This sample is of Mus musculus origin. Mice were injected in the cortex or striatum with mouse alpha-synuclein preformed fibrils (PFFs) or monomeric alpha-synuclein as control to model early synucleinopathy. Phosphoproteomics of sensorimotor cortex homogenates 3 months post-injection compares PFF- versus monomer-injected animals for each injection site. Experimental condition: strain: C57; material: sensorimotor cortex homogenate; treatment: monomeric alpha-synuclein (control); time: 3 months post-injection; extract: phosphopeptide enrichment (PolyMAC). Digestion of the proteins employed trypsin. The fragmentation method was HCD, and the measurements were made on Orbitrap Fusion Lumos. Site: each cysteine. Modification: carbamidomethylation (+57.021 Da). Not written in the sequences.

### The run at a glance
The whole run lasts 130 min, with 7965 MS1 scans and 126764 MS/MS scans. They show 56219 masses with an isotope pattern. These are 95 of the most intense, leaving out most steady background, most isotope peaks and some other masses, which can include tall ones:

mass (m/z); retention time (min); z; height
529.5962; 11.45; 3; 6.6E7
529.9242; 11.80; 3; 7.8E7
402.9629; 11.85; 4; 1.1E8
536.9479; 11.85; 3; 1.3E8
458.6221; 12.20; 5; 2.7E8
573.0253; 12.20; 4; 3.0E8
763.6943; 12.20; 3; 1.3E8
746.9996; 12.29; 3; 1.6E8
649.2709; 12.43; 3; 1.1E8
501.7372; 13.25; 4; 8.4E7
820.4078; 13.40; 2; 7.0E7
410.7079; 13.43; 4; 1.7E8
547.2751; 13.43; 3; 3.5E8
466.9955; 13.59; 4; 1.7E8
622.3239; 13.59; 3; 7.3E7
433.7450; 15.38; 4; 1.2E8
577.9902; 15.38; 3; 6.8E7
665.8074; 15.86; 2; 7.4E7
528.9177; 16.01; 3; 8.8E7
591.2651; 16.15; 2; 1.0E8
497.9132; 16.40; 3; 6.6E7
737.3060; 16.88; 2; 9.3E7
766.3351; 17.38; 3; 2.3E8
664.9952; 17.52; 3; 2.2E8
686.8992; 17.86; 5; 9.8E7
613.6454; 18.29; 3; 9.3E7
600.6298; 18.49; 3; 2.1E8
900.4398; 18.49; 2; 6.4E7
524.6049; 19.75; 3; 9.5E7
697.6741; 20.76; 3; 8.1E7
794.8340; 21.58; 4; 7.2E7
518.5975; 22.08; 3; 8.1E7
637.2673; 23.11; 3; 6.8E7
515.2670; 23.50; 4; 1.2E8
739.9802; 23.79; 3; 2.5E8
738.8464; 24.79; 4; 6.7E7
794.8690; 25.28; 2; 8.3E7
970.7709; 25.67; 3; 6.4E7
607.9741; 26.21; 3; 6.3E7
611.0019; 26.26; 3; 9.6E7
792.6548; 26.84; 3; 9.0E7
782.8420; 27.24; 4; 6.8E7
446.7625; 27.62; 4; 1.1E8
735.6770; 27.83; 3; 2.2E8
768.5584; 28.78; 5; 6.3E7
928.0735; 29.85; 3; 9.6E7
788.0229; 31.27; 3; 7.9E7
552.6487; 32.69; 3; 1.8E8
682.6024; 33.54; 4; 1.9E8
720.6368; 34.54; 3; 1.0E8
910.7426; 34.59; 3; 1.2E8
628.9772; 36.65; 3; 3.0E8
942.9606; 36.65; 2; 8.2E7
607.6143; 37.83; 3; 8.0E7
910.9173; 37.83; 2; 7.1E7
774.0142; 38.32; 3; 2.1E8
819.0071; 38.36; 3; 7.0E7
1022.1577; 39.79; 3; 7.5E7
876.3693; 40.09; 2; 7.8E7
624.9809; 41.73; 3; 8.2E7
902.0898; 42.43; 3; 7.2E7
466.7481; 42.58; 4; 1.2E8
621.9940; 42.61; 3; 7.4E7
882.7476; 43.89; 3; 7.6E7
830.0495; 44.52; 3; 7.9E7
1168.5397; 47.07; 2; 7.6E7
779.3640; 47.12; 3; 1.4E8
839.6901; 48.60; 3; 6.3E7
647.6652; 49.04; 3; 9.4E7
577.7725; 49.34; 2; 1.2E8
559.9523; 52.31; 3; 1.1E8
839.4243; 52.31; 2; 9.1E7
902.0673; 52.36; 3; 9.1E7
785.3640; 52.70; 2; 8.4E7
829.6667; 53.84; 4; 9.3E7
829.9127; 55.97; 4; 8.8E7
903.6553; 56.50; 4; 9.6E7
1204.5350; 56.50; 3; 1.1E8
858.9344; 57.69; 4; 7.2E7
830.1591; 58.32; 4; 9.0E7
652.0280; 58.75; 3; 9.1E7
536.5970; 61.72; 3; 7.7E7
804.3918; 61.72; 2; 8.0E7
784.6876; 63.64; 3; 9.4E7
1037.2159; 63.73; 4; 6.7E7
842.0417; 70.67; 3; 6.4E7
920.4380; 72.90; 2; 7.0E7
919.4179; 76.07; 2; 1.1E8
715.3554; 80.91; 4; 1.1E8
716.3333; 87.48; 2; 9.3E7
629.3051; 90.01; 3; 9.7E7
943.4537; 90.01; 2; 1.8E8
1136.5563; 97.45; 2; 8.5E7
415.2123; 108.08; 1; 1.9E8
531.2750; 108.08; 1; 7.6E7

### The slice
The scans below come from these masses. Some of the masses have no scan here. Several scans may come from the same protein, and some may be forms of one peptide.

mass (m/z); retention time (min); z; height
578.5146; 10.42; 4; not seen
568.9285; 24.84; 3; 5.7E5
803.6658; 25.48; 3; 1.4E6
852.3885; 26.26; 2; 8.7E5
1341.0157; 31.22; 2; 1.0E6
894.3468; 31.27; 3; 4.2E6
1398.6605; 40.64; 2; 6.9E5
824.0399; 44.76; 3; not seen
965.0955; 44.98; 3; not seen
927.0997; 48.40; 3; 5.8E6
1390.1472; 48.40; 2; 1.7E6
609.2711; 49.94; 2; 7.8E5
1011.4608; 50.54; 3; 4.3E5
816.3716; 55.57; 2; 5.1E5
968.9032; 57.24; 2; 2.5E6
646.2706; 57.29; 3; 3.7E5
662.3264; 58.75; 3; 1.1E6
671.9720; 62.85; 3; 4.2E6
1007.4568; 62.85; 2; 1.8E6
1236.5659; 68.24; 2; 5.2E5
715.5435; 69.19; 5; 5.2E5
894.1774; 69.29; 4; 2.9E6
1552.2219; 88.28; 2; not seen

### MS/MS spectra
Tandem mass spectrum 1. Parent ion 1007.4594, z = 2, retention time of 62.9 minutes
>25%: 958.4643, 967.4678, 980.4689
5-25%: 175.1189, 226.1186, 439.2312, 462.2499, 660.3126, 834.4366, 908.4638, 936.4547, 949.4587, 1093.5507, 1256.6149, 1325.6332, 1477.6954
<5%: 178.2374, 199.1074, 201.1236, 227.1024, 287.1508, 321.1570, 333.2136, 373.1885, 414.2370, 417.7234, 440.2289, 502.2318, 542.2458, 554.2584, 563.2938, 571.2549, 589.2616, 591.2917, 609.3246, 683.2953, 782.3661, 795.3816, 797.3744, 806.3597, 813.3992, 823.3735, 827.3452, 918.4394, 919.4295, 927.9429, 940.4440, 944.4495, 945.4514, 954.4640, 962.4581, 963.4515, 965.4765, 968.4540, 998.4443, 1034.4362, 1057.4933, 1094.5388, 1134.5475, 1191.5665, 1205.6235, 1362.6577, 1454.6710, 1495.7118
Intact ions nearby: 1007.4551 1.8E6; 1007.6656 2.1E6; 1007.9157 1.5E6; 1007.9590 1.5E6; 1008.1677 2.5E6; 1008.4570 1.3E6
Best match: GTFRES(ph)YIPTVEDTYR
Est. probability: 90%
Also possible: n/a
Ion assignments: 175.1189 = y1, 199.1074 = PT internal, 201.1236 = TV internal, 321.1570 = y2-NH3, 439.2312 = y3, 462.2499 = b4, 542.2458 = PTVED internal, 554.2584 = y4, 563.2938 = a5, 591.2917 = b5, 660.3126 = b6-H3PO4, 683.2953 = y5, 782.3661 = y6, 823.3735 = b7-H3PO4, 936.4547 = b8-H3PO4, 958.4643 = precursor-H3PO4++, 962.4581 = y8-H2O, 963.4515 = y8-NH3, 980.4689 = y8, 998.4443 = precursor-H2O++, 1034.4362 = b8, 1093.5507 = y9, 1134.5475 = b10-H3PO4, 1256.6149 = y10, 1325.6332 = y11-H3PO4, 1362.6577 = b12-H3PO4, 1454.6710 = y12-H3PO4, 1477.6954 = b13-H3PO4

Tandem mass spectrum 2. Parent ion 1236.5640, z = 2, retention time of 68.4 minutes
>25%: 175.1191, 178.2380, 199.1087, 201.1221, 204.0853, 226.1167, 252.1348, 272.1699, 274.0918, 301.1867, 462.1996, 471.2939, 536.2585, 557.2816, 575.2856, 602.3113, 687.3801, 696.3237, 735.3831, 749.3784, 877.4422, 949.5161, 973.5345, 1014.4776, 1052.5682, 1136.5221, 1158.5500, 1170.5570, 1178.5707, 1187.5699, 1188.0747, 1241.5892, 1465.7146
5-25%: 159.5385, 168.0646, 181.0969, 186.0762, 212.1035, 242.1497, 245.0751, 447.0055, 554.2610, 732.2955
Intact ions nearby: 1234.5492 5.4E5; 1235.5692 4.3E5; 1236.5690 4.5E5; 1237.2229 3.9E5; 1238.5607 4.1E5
Best match: SICTLQITDTT(ph)GSHQFPAMQR
Est. probability: 50%
Also possible: SICTLQIT(ph)DTTGSHQFPAMQR (confidence 30%); SICTLQITDT(ph)TGSHQFPAMQR (confidence 10%); SICTLQITDTTGS(ph)HQFPAMQR (confidence 5%)
Localization is not certain.
Ion assignments, assuming the first: 175.1191 = y1, 201.1221 = b2, 462.1996 = b4, 557.2816 = b5-H2O, 575.2856 = b5, 602.3113 = y5, 749.3784 = y6, 877.4422 = y7, 1014.4776 = y8, 1158.5500 = y10, 1187.5699 = precursor-H3PO4++, 1188.0747 = precursor-H3PO4++ isotope, 1241.5892 = y11-H3PO4

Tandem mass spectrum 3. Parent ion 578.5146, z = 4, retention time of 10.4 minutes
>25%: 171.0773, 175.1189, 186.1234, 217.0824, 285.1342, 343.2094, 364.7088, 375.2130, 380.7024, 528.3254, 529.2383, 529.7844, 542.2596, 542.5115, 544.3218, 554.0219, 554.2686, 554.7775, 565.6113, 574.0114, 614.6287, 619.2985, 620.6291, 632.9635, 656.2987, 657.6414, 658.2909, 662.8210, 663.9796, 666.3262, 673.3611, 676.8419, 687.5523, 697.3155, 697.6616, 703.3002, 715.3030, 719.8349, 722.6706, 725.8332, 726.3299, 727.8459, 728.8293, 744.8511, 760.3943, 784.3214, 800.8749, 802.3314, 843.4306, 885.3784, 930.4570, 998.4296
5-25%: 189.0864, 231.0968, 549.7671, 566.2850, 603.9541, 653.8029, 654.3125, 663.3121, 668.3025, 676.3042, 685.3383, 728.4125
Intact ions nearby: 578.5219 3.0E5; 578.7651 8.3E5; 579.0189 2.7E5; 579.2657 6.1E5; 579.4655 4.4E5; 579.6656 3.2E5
Best match: SESHRKS(ph)LGSGESESESRPGK
Est. probability: 70%
Also possible: SES(ph)HRKSLGSGESESESRPGK (confidence 15%); SESHRKSLGS(ph)GESESESRPGK (confidence 5%)
Localization is not certain.
Ion assignments, assuming the first: 186.1234 = y2-H2O, 189.0864 = a2, 217.0824 = b2, 380.7024 = y7++, 544.3218 = y5, 554.0219 = precursor-H3PO4++++, 554.2686 = precursor-H3PO4++++ isotope, 554.7775 = b11-H3PO4++, 574.0114 = precursor-H2O++++, 619.2985 = b12-H3PO4++, 653.8029 = y13++, 662.8210 = b13-H3PO4++, 673.3611 = y6, 703.3002 = b19+++, 744.8511 = y15-H3PO4++, 760.3943 = y7

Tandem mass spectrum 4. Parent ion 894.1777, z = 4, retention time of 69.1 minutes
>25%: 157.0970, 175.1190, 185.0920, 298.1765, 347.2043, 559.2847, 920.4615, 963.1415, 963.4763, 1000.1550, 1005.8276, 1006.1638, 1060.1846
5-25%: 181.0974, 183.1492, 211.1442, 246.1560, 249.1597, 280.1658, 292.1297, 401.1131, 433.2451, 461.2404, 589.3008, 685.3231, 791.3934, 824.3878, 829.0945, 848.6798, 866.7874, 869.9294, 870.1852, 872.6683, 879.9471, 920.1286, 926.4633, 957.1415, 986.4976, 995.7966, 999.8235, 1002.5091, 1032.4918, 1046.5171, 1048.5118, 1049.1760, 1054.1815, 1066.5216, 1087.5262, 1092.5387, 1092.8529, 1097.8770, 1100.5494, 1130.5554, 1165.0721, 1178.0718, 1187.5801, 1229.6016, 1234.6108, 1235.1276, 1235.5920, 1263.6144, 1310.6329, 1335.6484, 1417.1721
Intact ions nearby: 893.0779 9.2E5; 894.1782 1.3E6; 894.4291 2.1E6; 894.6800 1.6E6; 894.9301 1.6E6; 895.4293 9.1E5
Best match: SPLYQECLLAEAEGRPLREPGSSHLGS(ph)PDTAR
Est. probability: 80%
Also possible: SPLYQECLLAEAEGRPLREPGSS(ph)HLGSPDTAR (confidence 5%)
Localization is not certain.
Ion assignments, assuming the first: 157.0970 = a2, 175.1190 = y1, 185.0920 = b2, 246.1560 = y2, 280.1658 = b3-H2O, 298.1765 = b3, 347.2043 = y3, 433.2451 = a4, 461.2404 = b4, 559.2847 = y5, 589.3008 = b5, 685.3231 = y7-H3PO4, 879.9471 = y17-H3PO4++, 986.4976 = y19-H3PO4++, 995.7966 = y27+++, 1087.5262 = b9-NH3, 1092.8529 = y29+++, 1235.5920 = y23++, 1263.6144 = y13-H3PO4

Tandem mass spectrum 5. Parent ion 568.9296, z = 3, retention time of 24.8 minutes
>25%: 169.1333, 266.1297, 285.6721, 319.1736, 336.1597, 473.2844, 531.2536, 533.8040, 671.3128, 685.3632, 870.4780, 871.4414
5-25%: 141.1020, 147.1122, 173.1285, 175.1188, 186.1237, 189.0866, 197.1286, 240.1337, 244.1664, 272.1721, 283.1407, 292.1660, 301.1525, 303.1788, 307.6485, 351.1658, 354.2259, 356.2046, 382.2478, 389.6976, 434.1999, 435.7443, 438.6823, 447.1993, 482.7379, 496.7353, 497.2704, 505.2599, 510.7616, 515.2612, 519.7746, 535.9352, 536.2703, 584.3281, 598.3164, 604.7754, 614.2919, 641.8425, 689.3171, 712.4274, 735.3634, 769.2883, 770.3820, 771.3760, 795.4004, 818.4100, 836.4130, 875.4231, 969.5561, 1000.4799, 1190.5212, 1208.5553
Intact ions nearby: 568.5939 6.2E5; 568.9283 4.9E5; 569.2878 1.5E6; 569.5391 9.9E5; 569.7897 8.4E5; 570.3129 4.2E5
Best match: YKNSLETVGT(ph)PDSGR selected as M+1
Est. probability: 99%
Also possible: n/a
Ion assignments: 175.1188 = y1, 266.1297 = y5++, 292.1660 = b2, 307.6485 = y6-H3PO4++, 319.1736 = y3, 336.1597 = y7-H3PO4++, 434.1999 = y4, 531.2536 = y5, 535.9352 = precursor-H3PO4+++, 536.2703 = precursor-H3PO4+++ isotope, 614.2919 = y6-H3PO4, 671.3128 = y7-H3PO4, 735.3634 = b6, 769.2883 = y7, 770.3820 = y8-H3PO4, 818.4100 = b7-H2O, 836.4130 = b7, 1000.4799 = y10-H3PO4

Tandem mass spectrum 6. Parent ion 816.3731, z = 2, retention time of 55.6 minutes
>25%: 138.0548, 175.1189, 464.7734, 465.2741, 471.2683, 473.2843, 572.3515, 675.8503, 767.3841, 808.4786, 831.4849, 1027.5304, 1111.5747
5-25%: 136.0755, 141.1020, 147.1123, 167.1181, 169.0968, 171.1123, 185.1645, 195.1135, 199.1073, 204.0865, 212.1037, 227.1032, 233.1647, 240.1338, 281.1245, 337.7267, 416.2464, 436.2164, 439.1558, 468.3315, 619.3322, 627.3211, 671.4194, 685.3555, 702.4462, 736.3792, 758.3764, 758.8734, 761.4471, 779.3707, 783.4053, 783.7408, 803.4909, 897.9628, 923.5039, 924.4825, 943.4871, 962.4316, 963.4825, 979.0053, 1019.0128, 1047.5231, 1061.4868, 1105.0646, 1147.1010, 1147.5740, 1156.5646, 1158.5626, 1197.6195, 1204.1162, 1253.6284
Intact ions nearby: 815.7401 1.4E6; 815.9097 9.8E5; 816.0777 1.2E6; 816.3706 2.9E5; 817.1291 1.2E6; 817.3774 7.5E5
Best match: S(ph)NPGSWDHVVGQIR
Est. probability: 99%
Also possible: n/a
Ion assignments: 175.1189 = y1, 281.1245 = b3-H3PO4, 473.2843 = y4, 572.3515 = y5, 627.3211 = y11++, 671.4194 = y6, 675.8503 = y12++, 767.3841 = precursor-H3PO4++, 808.4786 = y7, 923.5039 = y8, 1061.4868 = b10-H3PO4, 1253.6284 = y11

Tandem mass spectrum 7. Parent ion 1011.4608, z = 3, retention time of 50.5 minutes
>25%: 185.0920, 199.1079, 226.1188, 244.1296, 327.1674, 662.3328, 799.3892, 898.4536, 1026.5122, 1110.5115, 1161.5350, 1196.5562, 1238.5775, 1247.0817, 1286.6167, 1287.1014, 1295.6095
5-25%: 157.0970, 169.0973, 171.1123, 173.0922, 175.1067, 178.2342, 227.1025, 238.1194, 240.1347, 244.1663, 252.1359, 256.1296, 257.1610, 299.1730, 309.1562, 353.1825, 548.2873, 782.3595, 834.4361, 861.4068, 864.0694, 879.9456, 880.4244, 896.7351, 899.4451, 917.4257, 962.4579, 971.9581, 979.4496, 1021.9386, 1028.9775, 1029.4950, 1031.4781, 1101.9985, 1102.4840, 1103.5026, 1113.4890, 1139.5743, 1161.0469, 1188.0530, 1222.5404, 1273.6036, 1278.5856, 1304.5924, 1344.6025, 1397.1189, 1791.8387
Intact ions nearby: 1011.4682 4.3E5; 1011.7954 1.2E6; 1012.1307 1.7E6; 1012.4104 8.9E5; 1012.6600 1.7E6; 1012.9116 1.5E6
Best match: AATTPTATYNS(ph)DRDNSFLQVHNCIQK
Est. probability: 90%
Also possible: AATTPTATYNSDRDNS(ph)FLQVHNCIQK (confidence 10%)
Localization is not certain.
Ion assignments, assuming the first: 171.1123 = TP-CO internal, 173.0922 = AT internal, 199.1079 = TP internal, 226.1188 = b3-H2O, 244.1296 = b3, 257.1610 = y2-H2O, 327.1674 = b4-H2O, 548.2873 = y4, 662.3328 = y5, 782.3595 = y6-NH3, 799.3892 = y6, 879.9456 = y14++, 898.4536 = y7, 971.9581 = y16-H3PO4++, 1026.5122 = y8, 1028.9775 = y17-H3PO4++, 1110.5115 = y18-H3PO4++, 1161.0469 = y19-H3PO4++, 1196.5562 = y20-H3PO4++, 1247.0817 = y21-H3PO4++, 1295.6095 = y22-H3PO4++, 1344.6025 = y22++

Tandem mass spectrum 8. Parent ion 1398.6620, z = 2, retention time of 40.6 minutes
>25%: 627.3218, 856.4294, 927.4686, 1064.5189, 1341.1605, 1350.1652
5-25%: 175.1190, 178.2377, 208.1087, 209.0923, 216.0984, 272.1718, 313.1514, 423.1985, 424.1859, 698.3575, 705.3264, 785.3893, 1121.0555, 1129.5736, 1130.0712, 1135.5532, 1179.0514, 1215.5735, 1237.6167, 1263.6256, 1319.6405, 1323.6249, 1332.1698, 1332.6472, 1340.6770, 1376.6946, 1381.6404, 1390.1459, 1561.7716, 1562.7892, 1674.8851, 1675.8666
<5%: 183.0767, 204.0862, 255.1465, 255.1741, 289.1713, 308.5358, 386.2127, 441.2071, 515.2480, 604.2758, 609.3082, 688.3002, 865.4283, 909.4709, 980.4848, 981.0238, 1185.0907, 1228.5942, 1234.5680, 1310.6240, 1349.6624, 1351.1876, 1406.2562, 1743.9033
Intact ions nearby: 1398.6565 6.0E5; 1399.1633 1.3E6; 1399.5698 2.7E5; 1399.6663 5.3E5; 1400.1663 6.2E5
Best match: QPSQPTTSQS(ph)LGQLQAHAASAPGSNPR
Est. probability: 55%
Also possible: QPSQPTTS(ph)QSLGQLQAHAASAPGSNPR (confidence 20%); QPSQPT(ph)TSQSLGQLQAHAASAPGSNPR (confidence 10%); QPSQPTT(ph)SQSLGQLQAHAASAPGSNPR (confidence 10%)
Localization is not certain.
Ion assignments, assuming the first: 175.1190 = y1, 208.1087 = b2-H2O, 209.0923 = b2-NH3, 216.0984 = SQ internal, 255.1465 = y2-NH3, 272.1718 = y2, 313.1514 = b3, 386.2127 = y3, 423.1985 = b4-H2O, 424.1859 = b4-NH3, 441.2071 = b4, 515.2480 = PTTSQ internal, 609.3082 = y6-H2O, 627.3218 = y6, 698.3575 = y7, 785.3893 = y8, 856.4294 = y9, 909.4709 = y10-H2O, 927.4686 = y10, 1064.5189 = y11, 1129.5736 = y23-H3PO4++, 1130.0712 = y23-H3PO4++ isotope, 1135.5532 = y12, 1263.6256 = y13, 1349.6624 = precursor-H3PO4++, 1376.6946 = y14, 1390.1459 = precursor-NH3++, 1561.7716 = y16, 1674.8851 = y17, 1743.9033 = y18-H3PO4

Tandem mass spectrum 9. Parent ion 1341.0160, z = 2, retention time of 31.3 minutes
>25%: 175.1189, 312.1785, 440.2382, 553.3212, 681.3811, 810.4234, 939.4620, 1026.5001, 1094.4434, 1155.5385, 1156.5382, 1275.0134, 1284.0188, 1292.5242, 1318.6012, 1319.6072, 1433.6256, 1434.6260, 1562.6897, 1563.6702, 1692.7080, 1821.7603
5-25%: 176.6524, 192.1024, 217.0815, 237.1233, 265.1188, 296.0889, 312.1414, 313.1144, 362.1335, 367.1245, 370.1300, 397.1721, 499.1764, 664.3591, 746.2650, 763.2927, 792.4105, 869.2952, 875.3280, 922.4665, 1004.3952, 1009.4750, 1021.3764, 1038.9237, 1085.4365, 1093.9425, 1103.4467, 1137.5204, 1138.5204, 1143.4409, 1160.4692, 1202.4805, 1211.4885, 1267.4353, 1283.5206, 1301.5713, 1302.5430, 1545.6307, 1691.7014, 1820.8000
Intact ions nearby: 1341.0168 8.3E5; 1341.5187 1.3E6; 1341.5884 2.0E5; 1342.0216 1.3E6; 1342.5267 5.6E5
Best match: YTDQS(ph)GEEEEDYESEEQLQHR
Est. probability: 90%
Also possible: YT(ph)DQSGEEEEDYESEEQLQHR (confidence 5%)
Localization is not certain.
Ion assignments, assuming the first: 175.1189 = y1, 217.0815 = TD internal, 237.1233 = a2, 265.1188 = b2, 312.1785 = y2, 362.1335 = b3-H2O, 440.2382 = y3, 553.3212 = y4, 664.3591 = y5-NH3, 681.3811 = y5, 763.2927 = b7-H3PO4, 792.4105 = y6-H2O, 810.4234 = y6, 939.4620 = y7, 1009.4750 = y8-NH3, 1021.3764 = b9-H3PO4, 1026.5001 = y8, 1137.5204 = y9-H2O, 1138.5204 = y9-NH3, 1155.5385 = y9, 1156.5382 = y9 isotope, 1301.5713 = y10-NH3, 1318.6012 = y10, 1319.6072 = y10 isotope, 1433.6256 = y11, 1545.6307 = y12-NH3, 1562.6897 = y12, 1691.7014 = y13

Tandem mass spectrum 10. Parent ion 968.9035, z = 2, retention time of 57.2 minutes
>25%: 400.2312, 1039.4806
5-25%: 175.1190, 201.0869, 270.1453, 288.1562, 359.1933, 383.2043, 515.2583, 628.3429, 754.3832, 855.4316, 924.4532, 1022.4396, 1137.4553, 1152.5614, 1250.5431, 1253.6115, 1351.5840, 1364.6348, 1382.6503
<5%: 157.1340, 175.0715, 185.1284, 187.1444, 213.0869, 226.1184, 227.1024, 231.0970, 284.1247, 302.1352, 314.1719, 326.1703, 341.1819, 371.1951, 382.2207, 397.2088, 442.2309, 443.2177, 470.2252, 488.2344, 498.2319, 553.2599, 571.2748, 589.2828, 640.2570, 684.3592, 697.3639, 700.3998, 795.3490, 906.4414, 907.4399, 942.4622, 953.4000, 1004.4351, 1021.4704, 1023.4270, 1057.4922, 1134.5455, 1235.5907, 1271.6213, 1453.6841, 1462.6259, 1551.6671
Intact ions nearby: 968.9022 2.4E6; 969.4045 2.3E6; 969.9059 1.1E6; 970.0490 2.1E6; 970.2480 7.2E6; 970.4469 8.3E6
Best match: SSLAETLDS(ph)TGS(ph)LDPQR
Est. probability: 95%
Also possible: n/a
Ion assignments: 157.1340 = LA-CO internal, 175.0715 = b2, 175.1190 = y1, 185.1284 = LA internal, 201.0869 = AE internal, 213.0869 = DP internal, 226.1184 = PQ internal, 231.0970 = ET internal, 270.1453 = b3-H2O, 284.1247 = AET-H2O internal, 288.1562 = b3, 302.1352 = AET internal, 314.1719 = LAE internal, 326.1703 = LDP internal, 341.1819 = b4-H2O, 359.1933 = b4, 382.2207 = y3-H2O, 383.2043 = y3-NH3, 400.2312 = y3, 470.2252 = b5-H2O, 488.2344 = b5, 498.2319 = y4-NH3, 515.2583 = y4, 571.2748 = b6-H2O, 589.2828 = b6, 628.3429 = y5, 684.3592 = b7-H2O, 697.3639 = y6-H3PO4, 754.3832 = y7-H3PO4, 795.3490 = y6, 855.4316 = y8-H3PO4, 1022.4396 = y9-H3PO4, 1137.4553 = y10-H3PO4, 1250.5431 = y11-H3PO4, 1351.5840 = y12-H3PO4, 1551.6671 = y14-H3PO4

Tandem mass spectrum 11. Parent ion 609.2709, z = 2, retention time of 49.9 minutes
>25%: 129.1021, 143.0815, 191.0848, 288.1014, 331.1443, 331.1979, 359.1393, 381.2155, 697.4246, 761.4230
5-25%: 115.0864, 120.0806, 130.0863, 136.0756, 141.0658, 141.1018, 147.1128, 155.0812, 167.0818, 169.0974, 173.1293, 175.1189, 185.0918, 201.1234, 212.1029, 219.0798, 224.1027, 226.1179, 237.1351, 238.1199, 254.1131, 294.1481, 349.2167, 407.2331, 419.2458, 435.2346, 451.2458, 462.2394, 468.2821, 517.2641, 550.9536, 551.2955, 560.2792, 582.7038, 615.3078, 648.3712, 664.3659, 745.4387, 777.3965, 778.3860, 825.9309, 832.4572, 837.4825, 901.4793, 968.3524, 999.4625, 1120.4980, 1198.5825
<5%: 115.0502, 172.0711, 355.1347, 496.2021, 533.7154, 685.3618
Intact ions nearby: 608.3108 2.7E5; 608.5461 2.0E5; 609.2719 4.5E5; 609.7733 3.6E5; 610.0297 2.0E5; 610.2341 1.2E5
Best match: SMS(ph)APGSLLM(ox)K
Est. probability: 99%
Also possible: n/a
Ion assignments: 129.1021 = y1-H2O, 130.0863 = y1-NH3, 141.1018 = AP-CO internal, 147.1128 = y1, 155.0812 = PG internal, 169.0974 = AP internal, 173.1293 = SL-CO internal, 191.0848 = a2, 201.1234 = SL internal, 219.0798 = b2, 226.1179 = APG internal, 288.1014 = b3-H3PO4, 294.1481 = y2, 349.2167 = y7-CH4SO++, 359.1393 = b4-H3PO4, 381.2155 = y7++, 407.2331 = y3, 451.2458 = y9-H3PO4++, 468.2821 = PGSLL internal, 560.2792 = precursor-H3PO4++, 664.3659 = y6, 697.4246 = y7-CH4SO, 761.4230 = y7, 832.4572 = y8, 901.4793 = y9-H3PO4, 999.4625 = y9

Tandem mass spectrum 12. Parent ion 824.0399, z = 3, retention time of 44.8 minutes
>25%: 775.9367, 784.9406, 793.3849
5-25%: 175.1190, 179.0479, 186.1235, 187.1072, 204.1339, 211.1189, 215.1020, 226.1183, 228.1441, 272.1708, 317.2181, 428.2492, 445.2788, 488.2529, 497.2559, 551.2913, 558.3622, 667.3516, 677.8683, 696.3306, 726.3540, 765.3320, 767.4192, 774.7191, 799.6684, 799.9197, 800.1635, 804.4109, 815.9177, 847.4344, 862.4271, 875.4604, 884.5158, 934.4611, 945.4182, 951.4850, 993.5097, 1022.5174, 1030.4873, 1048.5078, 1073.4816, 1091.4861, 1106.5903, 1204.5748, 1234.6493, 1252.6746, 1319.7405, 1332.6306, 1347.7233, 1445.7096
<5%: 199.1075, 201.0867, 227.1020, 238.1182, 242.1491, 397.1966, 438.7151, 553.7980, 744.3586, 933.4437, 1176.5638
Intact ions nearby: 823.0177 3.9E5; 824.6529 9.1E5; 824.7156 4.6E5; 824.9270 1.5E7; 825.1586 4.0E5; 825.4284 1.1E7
Best match: S(ph)HCLSEGATNPQISLSKSMQGR selected as M+2
Est. probability: 40%
Also possible: S(ph)HCLSEGATN(deam)PQISLSKSMQGR selected as M+1 (confidence 10%)
The extra dalton could be deamidation or an isotope peak.
Ion assignments, assuming the first: 175.1190 = y1, 397.1966 = y7++, 488.2529 = y9-H2O++, 497.2559 = y9++, 553.7980 = y10++, 793.3849 = y7, 993.5097 = y9, 1106.5903 = y10, 1234.6493 = y11

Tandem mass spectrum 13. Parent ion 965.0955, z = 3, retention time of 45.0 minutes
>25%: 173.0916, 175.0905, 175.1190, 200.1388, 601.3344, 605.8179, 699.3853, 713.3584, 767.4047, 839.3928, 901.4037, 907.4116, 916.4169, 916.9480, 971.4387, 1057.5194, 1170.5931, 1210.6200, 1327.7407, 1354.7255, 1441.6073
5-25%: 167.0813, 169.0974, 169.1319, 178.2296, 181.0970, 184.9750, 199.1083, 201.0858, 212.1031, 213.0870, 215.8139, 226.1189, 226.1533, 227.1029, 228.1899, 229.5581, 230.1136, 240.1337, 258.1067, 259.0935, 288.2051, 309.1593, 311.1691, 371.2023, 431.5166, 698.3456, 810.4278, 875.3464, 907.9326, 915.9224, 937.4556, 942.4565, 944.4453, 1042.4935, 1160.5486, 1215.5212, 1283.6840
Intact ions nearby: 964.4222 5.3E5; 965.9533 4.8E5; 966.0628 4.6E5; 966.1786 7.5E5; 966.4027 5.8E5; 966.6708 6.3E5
Best match: no peptide assigned

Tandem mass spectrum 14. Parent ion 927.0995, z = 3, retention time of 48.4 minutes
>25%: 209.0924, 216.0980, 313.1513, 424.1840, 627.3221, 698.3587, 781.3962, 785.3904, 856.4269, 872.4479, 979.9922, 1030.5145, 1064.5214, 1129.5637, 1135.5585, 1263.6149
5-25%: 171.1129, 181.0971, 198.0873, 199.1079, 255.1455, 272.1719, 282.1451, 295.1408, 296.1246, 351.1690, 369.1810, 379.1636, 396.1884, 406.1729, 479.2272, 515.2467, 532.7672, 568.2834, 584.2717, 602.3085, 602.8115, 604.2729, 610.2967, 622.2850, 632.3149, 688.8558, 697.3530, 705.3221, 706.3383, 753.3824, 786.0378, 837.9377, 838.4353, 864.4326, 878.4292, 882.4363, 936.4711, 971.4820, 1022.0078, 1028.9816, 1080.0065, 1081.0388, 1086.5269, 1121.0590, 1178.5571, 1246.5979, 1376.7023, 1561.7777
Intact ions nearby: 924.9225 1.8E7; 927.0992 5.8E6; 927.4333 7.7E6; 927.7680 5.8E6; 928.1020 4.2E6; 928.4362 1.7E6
Best match: (pyro)-QPSQPTTSQS(ph)LGQLQAHAASAPGSNPR
Est. probability: 95%
Also possible: n/a
Ion assignments: 171.1129 = LG internal, 181.0971 = a2, 198.0873 = SQ-H2O internal, 199.1079 = PT internal, 209.0924 = b2, 216.0980 = SQ internal, 255.1455 = y2-NH3, 272.1719 = y2, 295.1408 = PSQ-H2O internal, 296.1246 = b3, 313.1513 = PSQ internal, 396.1884 = a4, 406.1729 = b4-H2O, 424.1840 = b4, 515.2467 = PTTSQ internal, 532.7672 = y11++, 568.2834 = y12++, 604.2729 = b6-H2O, 610.2967 = y6-NH3, 622.2850 = b6, 627.3221 = y6, 632.3149 = y13++, 688.8558 = y14++, 698.3587 = y7, 705.3221 = b7-H2O, 781.3962 = y16++, 785.3904 = y8, 837.9377 = y17++, 838.4353 = y17++ isotope, 856.4269 = y9, 872.4479 = y18-H3PO4++, 936.4711 = y19-H3PO4++, 979.9922 = y20-H3PO4++, 1028.9816 = y20++, 1030.5145 = y21-H3PO4++, 1064.5214 = y11, 1081.0388 = y22-H3PO4++, 1129.5637 = y23-H3PO4++, 1135.5585 = y12, 1178.5571 = y23++, 1246.5979 = y13-NH3, 1263.6149 = y13, 1376.7023 = y14, 1561.7777 = y16

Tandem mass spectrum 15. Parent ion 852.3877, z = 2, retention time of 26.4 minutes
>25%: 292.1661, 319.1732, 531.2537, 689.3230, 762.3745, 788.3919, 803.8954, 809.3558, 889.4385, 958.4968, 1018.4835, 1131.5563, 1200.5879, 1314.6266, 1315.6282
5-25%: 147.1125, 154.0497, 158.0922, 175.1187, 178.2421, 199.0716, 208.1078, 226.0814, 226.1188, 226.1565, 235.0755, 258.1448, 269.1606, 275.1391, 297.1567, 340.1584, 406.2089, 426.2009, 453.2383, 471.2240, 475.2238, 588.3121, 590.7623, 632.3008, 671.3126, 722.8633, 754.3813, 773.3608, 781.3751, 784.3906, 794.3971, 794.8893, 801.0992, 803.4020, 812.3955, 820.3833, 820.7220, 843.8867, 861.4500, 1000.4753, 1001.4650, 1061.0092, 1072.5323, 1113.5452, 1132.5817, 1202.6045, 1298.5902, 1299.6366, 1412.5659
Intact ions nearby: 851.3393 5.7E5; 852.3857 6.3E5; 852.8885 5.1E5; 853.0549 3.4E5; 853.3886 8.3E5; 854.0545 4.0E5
Best match: YKNS(ph)LETVGTPDSGR
Est. probability: 99%
Also possible: n/a
Ion assignments: 158.0922 = y1-NH3, 175.1187 = y1, 258.1448 = TVG internal, 275.1391 = b2-NH3, 292.1661 = b2, 319.1732 = y3, 406.2089 = b3, 531.2537 = y5, 588.3121 = b5-H3PO4, 632.3008 = y6, 671.3126 = y7-H2O, 689.3230 = y7, 788.3919 = y8, 803.4020 = precursor-H3PO4++, 889.4385 = y9, 1000.4753 = y10-H2O, 1018.4835 = y10, 1113.5452 = y11-H2O, 1131.5563 = y11, 1200.5879 = y12-H3PO4, 1314.6266 = y13-H3PO4, 1315.6282 = y13-H3PO4 isotope

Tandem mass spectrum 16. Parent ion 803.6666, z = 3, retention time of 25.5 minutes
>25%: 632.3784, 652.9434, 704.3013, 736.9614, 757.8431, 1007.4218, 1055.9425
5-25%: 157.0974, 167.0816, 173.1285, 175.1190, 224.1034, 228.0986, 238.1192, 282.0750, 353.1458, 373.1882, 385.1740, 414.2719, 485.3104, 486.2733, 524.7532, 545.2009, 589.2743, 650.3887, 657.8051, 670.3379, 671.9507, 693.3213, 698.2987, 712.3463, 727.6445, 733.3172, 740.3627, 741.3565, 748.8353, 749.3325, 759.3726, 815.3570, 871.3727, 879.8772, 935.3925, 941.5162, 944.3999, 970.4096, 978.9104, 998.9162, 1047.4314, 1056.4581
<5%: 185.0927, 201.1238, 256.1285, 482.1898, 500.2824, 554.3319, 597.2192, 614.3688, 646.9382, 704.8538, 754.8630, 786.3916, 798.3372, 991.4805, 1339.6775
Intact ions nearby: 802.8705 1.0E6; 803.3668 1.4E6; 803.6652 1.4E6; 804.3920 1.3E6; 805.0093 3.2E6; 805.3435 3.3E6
Best match: LSPGS(ph)EEDEAHEGCSRENLGR
Est. probability: 99%
Also possible: n/a
Ion assignments: 173.1285 = a2, 175.1190 = y1, 201.1238 = b2, 524.7532 = y9++, 589.2743 = y10++, 657.8051 = y11++, 693.3213 = y12++, 736.9614 = y19+++, 748.8353 = y13-H2O++, 749.3325 = y13-NH3++, 757.8431 = y13++, 815.3570 = y14++, 871.3727 = y15-NH3++, 879.8772 = y15++, 935.3925 = y16-H2O++, 944.3999 = y16++, 978.9104 = y17-H3PO4++, 991.4805 = y8, 1007.4218 = y18-H3PO4++, 1055.9425 = y19-H3PO4++

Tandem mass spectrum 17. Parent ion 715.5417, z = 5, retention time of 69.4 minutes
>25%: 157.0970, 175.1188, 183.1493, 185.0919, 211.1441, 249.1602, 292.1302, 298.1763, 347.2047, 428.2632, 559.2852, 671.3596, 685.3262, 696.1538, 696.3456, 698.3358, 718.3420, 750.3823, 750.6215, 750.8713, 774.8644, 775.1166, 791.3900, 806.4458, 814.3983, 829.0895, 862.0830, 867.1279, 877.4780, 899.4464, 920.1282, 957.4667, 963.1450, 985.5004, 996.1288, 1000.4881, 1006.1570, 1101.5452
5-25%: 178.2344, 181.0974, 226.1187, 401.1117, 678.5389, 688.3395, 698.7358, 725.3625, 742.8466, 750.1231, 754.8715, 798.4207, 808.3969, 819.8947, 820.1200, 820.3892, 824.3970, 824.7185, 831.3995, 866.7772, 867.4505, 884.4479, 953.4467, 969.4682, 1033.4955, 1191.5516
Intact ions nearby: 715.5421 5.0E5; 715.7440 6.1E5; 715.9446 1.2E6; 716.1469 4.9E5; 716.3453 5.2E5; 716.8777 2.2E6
Best match: SPLYQECLLAEAEGRPLREPGSSHLGS(ph)PDTAR
Est. probability: 90%
Also possible: n/a
Ion assignments: 157.0970 = a2, 175.1188 = y1, 185.0919 = b2, 298.1763 = b3, 347.2047 = y3, 559.2852 = y5, 685.3262 = y7-H3PO4, 718.3420 = b6, 899.4464 = y25+++, 1191.5516 = y22-NH3++

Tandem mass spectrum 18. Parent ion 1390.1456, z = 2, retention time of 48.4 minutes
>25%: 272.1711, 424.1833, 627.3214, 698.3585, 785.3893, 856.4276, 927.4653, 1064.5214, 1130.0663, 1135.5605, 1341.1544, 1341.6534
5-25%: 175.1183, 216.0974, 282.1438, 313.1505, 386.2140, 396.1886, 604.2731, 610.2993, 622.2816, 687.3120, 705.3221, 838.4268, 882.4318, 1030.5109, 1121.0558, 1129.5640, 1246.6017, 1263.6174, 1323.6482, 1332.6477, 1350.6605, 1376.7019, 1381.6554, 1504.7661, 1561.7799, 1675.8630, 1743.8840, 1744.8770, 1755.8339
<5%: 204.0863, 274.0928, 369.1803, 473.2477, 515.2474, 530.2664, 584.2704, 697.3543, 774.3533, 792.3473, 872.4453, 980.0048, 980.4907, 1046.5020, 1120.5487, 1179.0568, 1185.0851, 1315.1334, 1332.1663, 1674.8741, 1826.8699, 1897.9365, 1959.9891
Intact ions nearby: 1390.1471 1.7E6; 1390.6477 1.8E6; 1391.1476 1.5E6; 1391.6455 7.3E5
Same neutral mass as scan 14, in a different charge state and at about the same time. The peaks in common include scan 14's y7, y8, y9, y11, y12, y13, y14 and y16.
Best match: (pyro)-QPSQPTTSQS(ph)LGQLQAHAASAPGSNPR
Est. probability: 80%
Also possible: (pyro)-QPSQPTTS(ph)QSLGQLQAHAASAPGSNPR (confidence 15%)
Localization is not certain.
Ion assignments, assuming the first: 175.1183 = y1, 216.0974 = SQ internal, 272.1711 = y2, 313.1505 = PSQ internal, 386.2140 = y3, 396.1886 = a4, 424.1833 = b4, 473.2477 = y4, 515.2474 = PTTSQ internal, 530.2664 = y5, 604.2731 = b6-H2O, 610.2993 = y6-NH3, 622.2816 = b6, 627.3214 = y6, 698.3585 = y7, 705.3221 = b7-H2O, 785.3893 = y8, 792.3473 = b8-H2O, 856.4276 = y9, 872.4453 = y18-H3PO4++, 927.4653 = y10, 1030.5109 = y21-H3PO4++, 1046.5020 = y11-H2O, 1064.5214 = y11, 1129.5640 = y23-H3PO4++, 1130.0663 = y23-H3PO4++ isotope, 1135.5605 = y12, 1246.6017 = y13-NH3, 1263.6174 = y13, 1341.1544 = precursor-H3PO4++, 1376.7019 = y14, 1504.7661 = y15, 1561.7799 = y16, 1674.8741 = y17, 1743.8840 = y18-H3PO4, 1744.8770 = y18-H3PO4 isotope

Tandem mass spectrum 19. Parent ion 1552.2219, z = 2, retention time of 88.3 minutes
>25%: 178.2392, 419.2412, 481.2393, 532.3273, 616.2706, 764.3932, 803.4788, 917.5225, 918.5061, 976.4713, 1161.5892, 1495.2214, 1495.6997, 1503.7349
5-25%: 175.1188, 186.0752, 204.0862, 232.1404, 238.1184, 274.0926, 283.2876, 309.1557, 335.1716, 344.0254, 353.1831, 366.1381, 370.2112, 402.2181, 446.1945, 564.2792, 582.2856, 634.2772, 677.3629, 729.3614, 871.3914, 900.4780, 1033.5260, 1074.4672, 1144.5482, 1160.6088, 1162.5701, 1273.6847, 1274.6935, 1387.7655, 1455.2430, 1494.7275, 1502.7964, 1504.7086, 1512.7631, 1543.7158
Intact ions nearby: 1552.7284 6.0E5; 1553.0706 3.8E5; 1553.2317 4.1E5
Best match: PGPTQTLS(ph)PNGENNNDIIQDN(deam)GTIIPFR
Est. probability: 90%
Also possible: n/a
Ion assignments: 175.1188 = y1, 335.1716 = b4-H2O, 353.1831 = b4, 402.2181 = y3-NH3, 419.2412 = y3, 481.2393 = b5, 532.3273 = y4, 564.2792 = b6-H2O, 582.2856 = b6, 677.3629 = b7-H2O, 764.3932 = b8-H3PO4, 803.4788 = y7, 900.4780 = y8-H2O, 918.5061 = y8, 1033.5260 = y9, 1144.5482 = y10-NH3, 1161.5892 = y10, 1274.6935 = y11, 1387.7655 = y12, 1502.7964 = y13, 1543.7158 = precursor-NH3++

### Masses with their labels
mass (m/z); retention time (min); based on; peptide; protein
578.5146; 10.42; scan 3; SESHRKS(ph)LGSGESESESRPGK (site uncertain); Rgs14
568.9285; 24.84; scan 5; YKNSLETVGT(ph)PDSGR selected as M+1; Syt7 (or a close relative)
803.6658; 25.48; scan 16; LSPGS(ph)EEDEAHEGCSRENLGR; Syt7 (or a close relative)
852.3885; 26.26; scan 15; YKNS(ph)LETVGTPDSGR; Syt7 (or a close relative)
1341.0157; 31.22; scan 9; YTDQS(ph)GEEEEDYESEEQLQHR (site uncertain); Coq9
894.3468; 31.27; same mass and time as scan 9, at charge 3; YTDQS(ph)GEEEEDYESEEQLQHR (site uncertain); Coq9
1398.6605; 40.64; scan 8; QPSQPTTSQS(ph)LGQLQAHAASAPGSNPR (site uncertain); Syt7 (or a close relative)
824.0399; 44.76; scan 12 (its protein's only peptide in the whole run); S(ph)HCLSEGATNPQISLSKSMQGR selected as M+2 (only a guess); Tiam1, if the peptide is right (rests on one peptide)
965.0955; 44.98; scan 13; unlabelled; -
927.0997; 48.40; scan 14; (pyro)-QPSQPTTSQS(ph)LGQLQAHAASAPGSNPR; Syt7 (or a close relative)
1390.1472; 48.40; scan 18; (pyro)-QPSQPTTSQS(ph)LGQLQAHAASAPGSNPR (site uncertain); Syt7 (or a close relative)
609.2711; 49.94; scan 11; SMS(ph)APGSLLM(ox)K; Camkk1
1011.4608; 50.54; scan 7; AATTPTATYNS(ph)DRDNSFLQVHNCIQK (site uncertain); Cacng2
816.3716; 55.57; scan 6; S(ph)NPGSWDHVVGQIR; Syt7 (or a close relative)
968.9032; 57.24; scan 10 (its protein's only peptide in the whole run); SSLAETLDS(ph)TGS(ph)LDPQR; Slc23a2 (rests on one peptide)
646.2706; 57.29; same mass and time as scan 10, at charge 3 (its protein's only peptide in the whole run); SSLAETLDS(ph)TGS(ph)LDPQR; Slc23a2 (rests on one peptide)
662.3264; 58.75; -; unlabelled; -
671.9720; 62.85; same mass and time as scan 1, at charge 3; GTFRES(ph)YIPTVEDTYR; Diras2
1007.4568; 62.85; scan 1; GTFRES(ph)YIPTVEDTYR; Diras2
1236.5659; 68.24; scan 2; SICTLQITDTT(ph)GSHQFPAMQR (site uncertain); Diras2
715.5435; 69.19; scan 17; SPLYQECLLAEAEGRPLREPGSSHLGS(ph)PDTAR; Rgs14
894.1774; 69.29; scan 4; SPLYQECLLAEAEGRPLREPGSSHLGS(ph)PDTAR (site uncertain); Rgs14
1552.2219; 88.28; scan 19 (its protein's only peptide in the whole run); PGPTQTLS(ph)PNGENNNDIIQDN(deam)GTIIPFR; Mapre2 (rests on one peptide)

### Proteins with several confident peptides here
- Scans 1 and 2: 2 peptides of GTP-binding protein Di-Ras2 (Diras2, Q5PR73). These scans cover residues 30-45 and 53-73 of its 199 residues.
- Scans 3, 4 and 17: 2 peptides of Regulator of G-protein signaling 14 (Rgs14, P97492). These scans cover residues 177-208 and 283-303 of its 547 residues.
- Scans 5, 6, 8, 14, 15, 16 and 18: 4 peptides of Isoform 4 of Synaptotagmin-7 (Syt7, Q9R0N7-4). These scans cover residues 49-63, 120-146, 172-185 and 282-302 of its 567 residues. Each could also come from a close relative.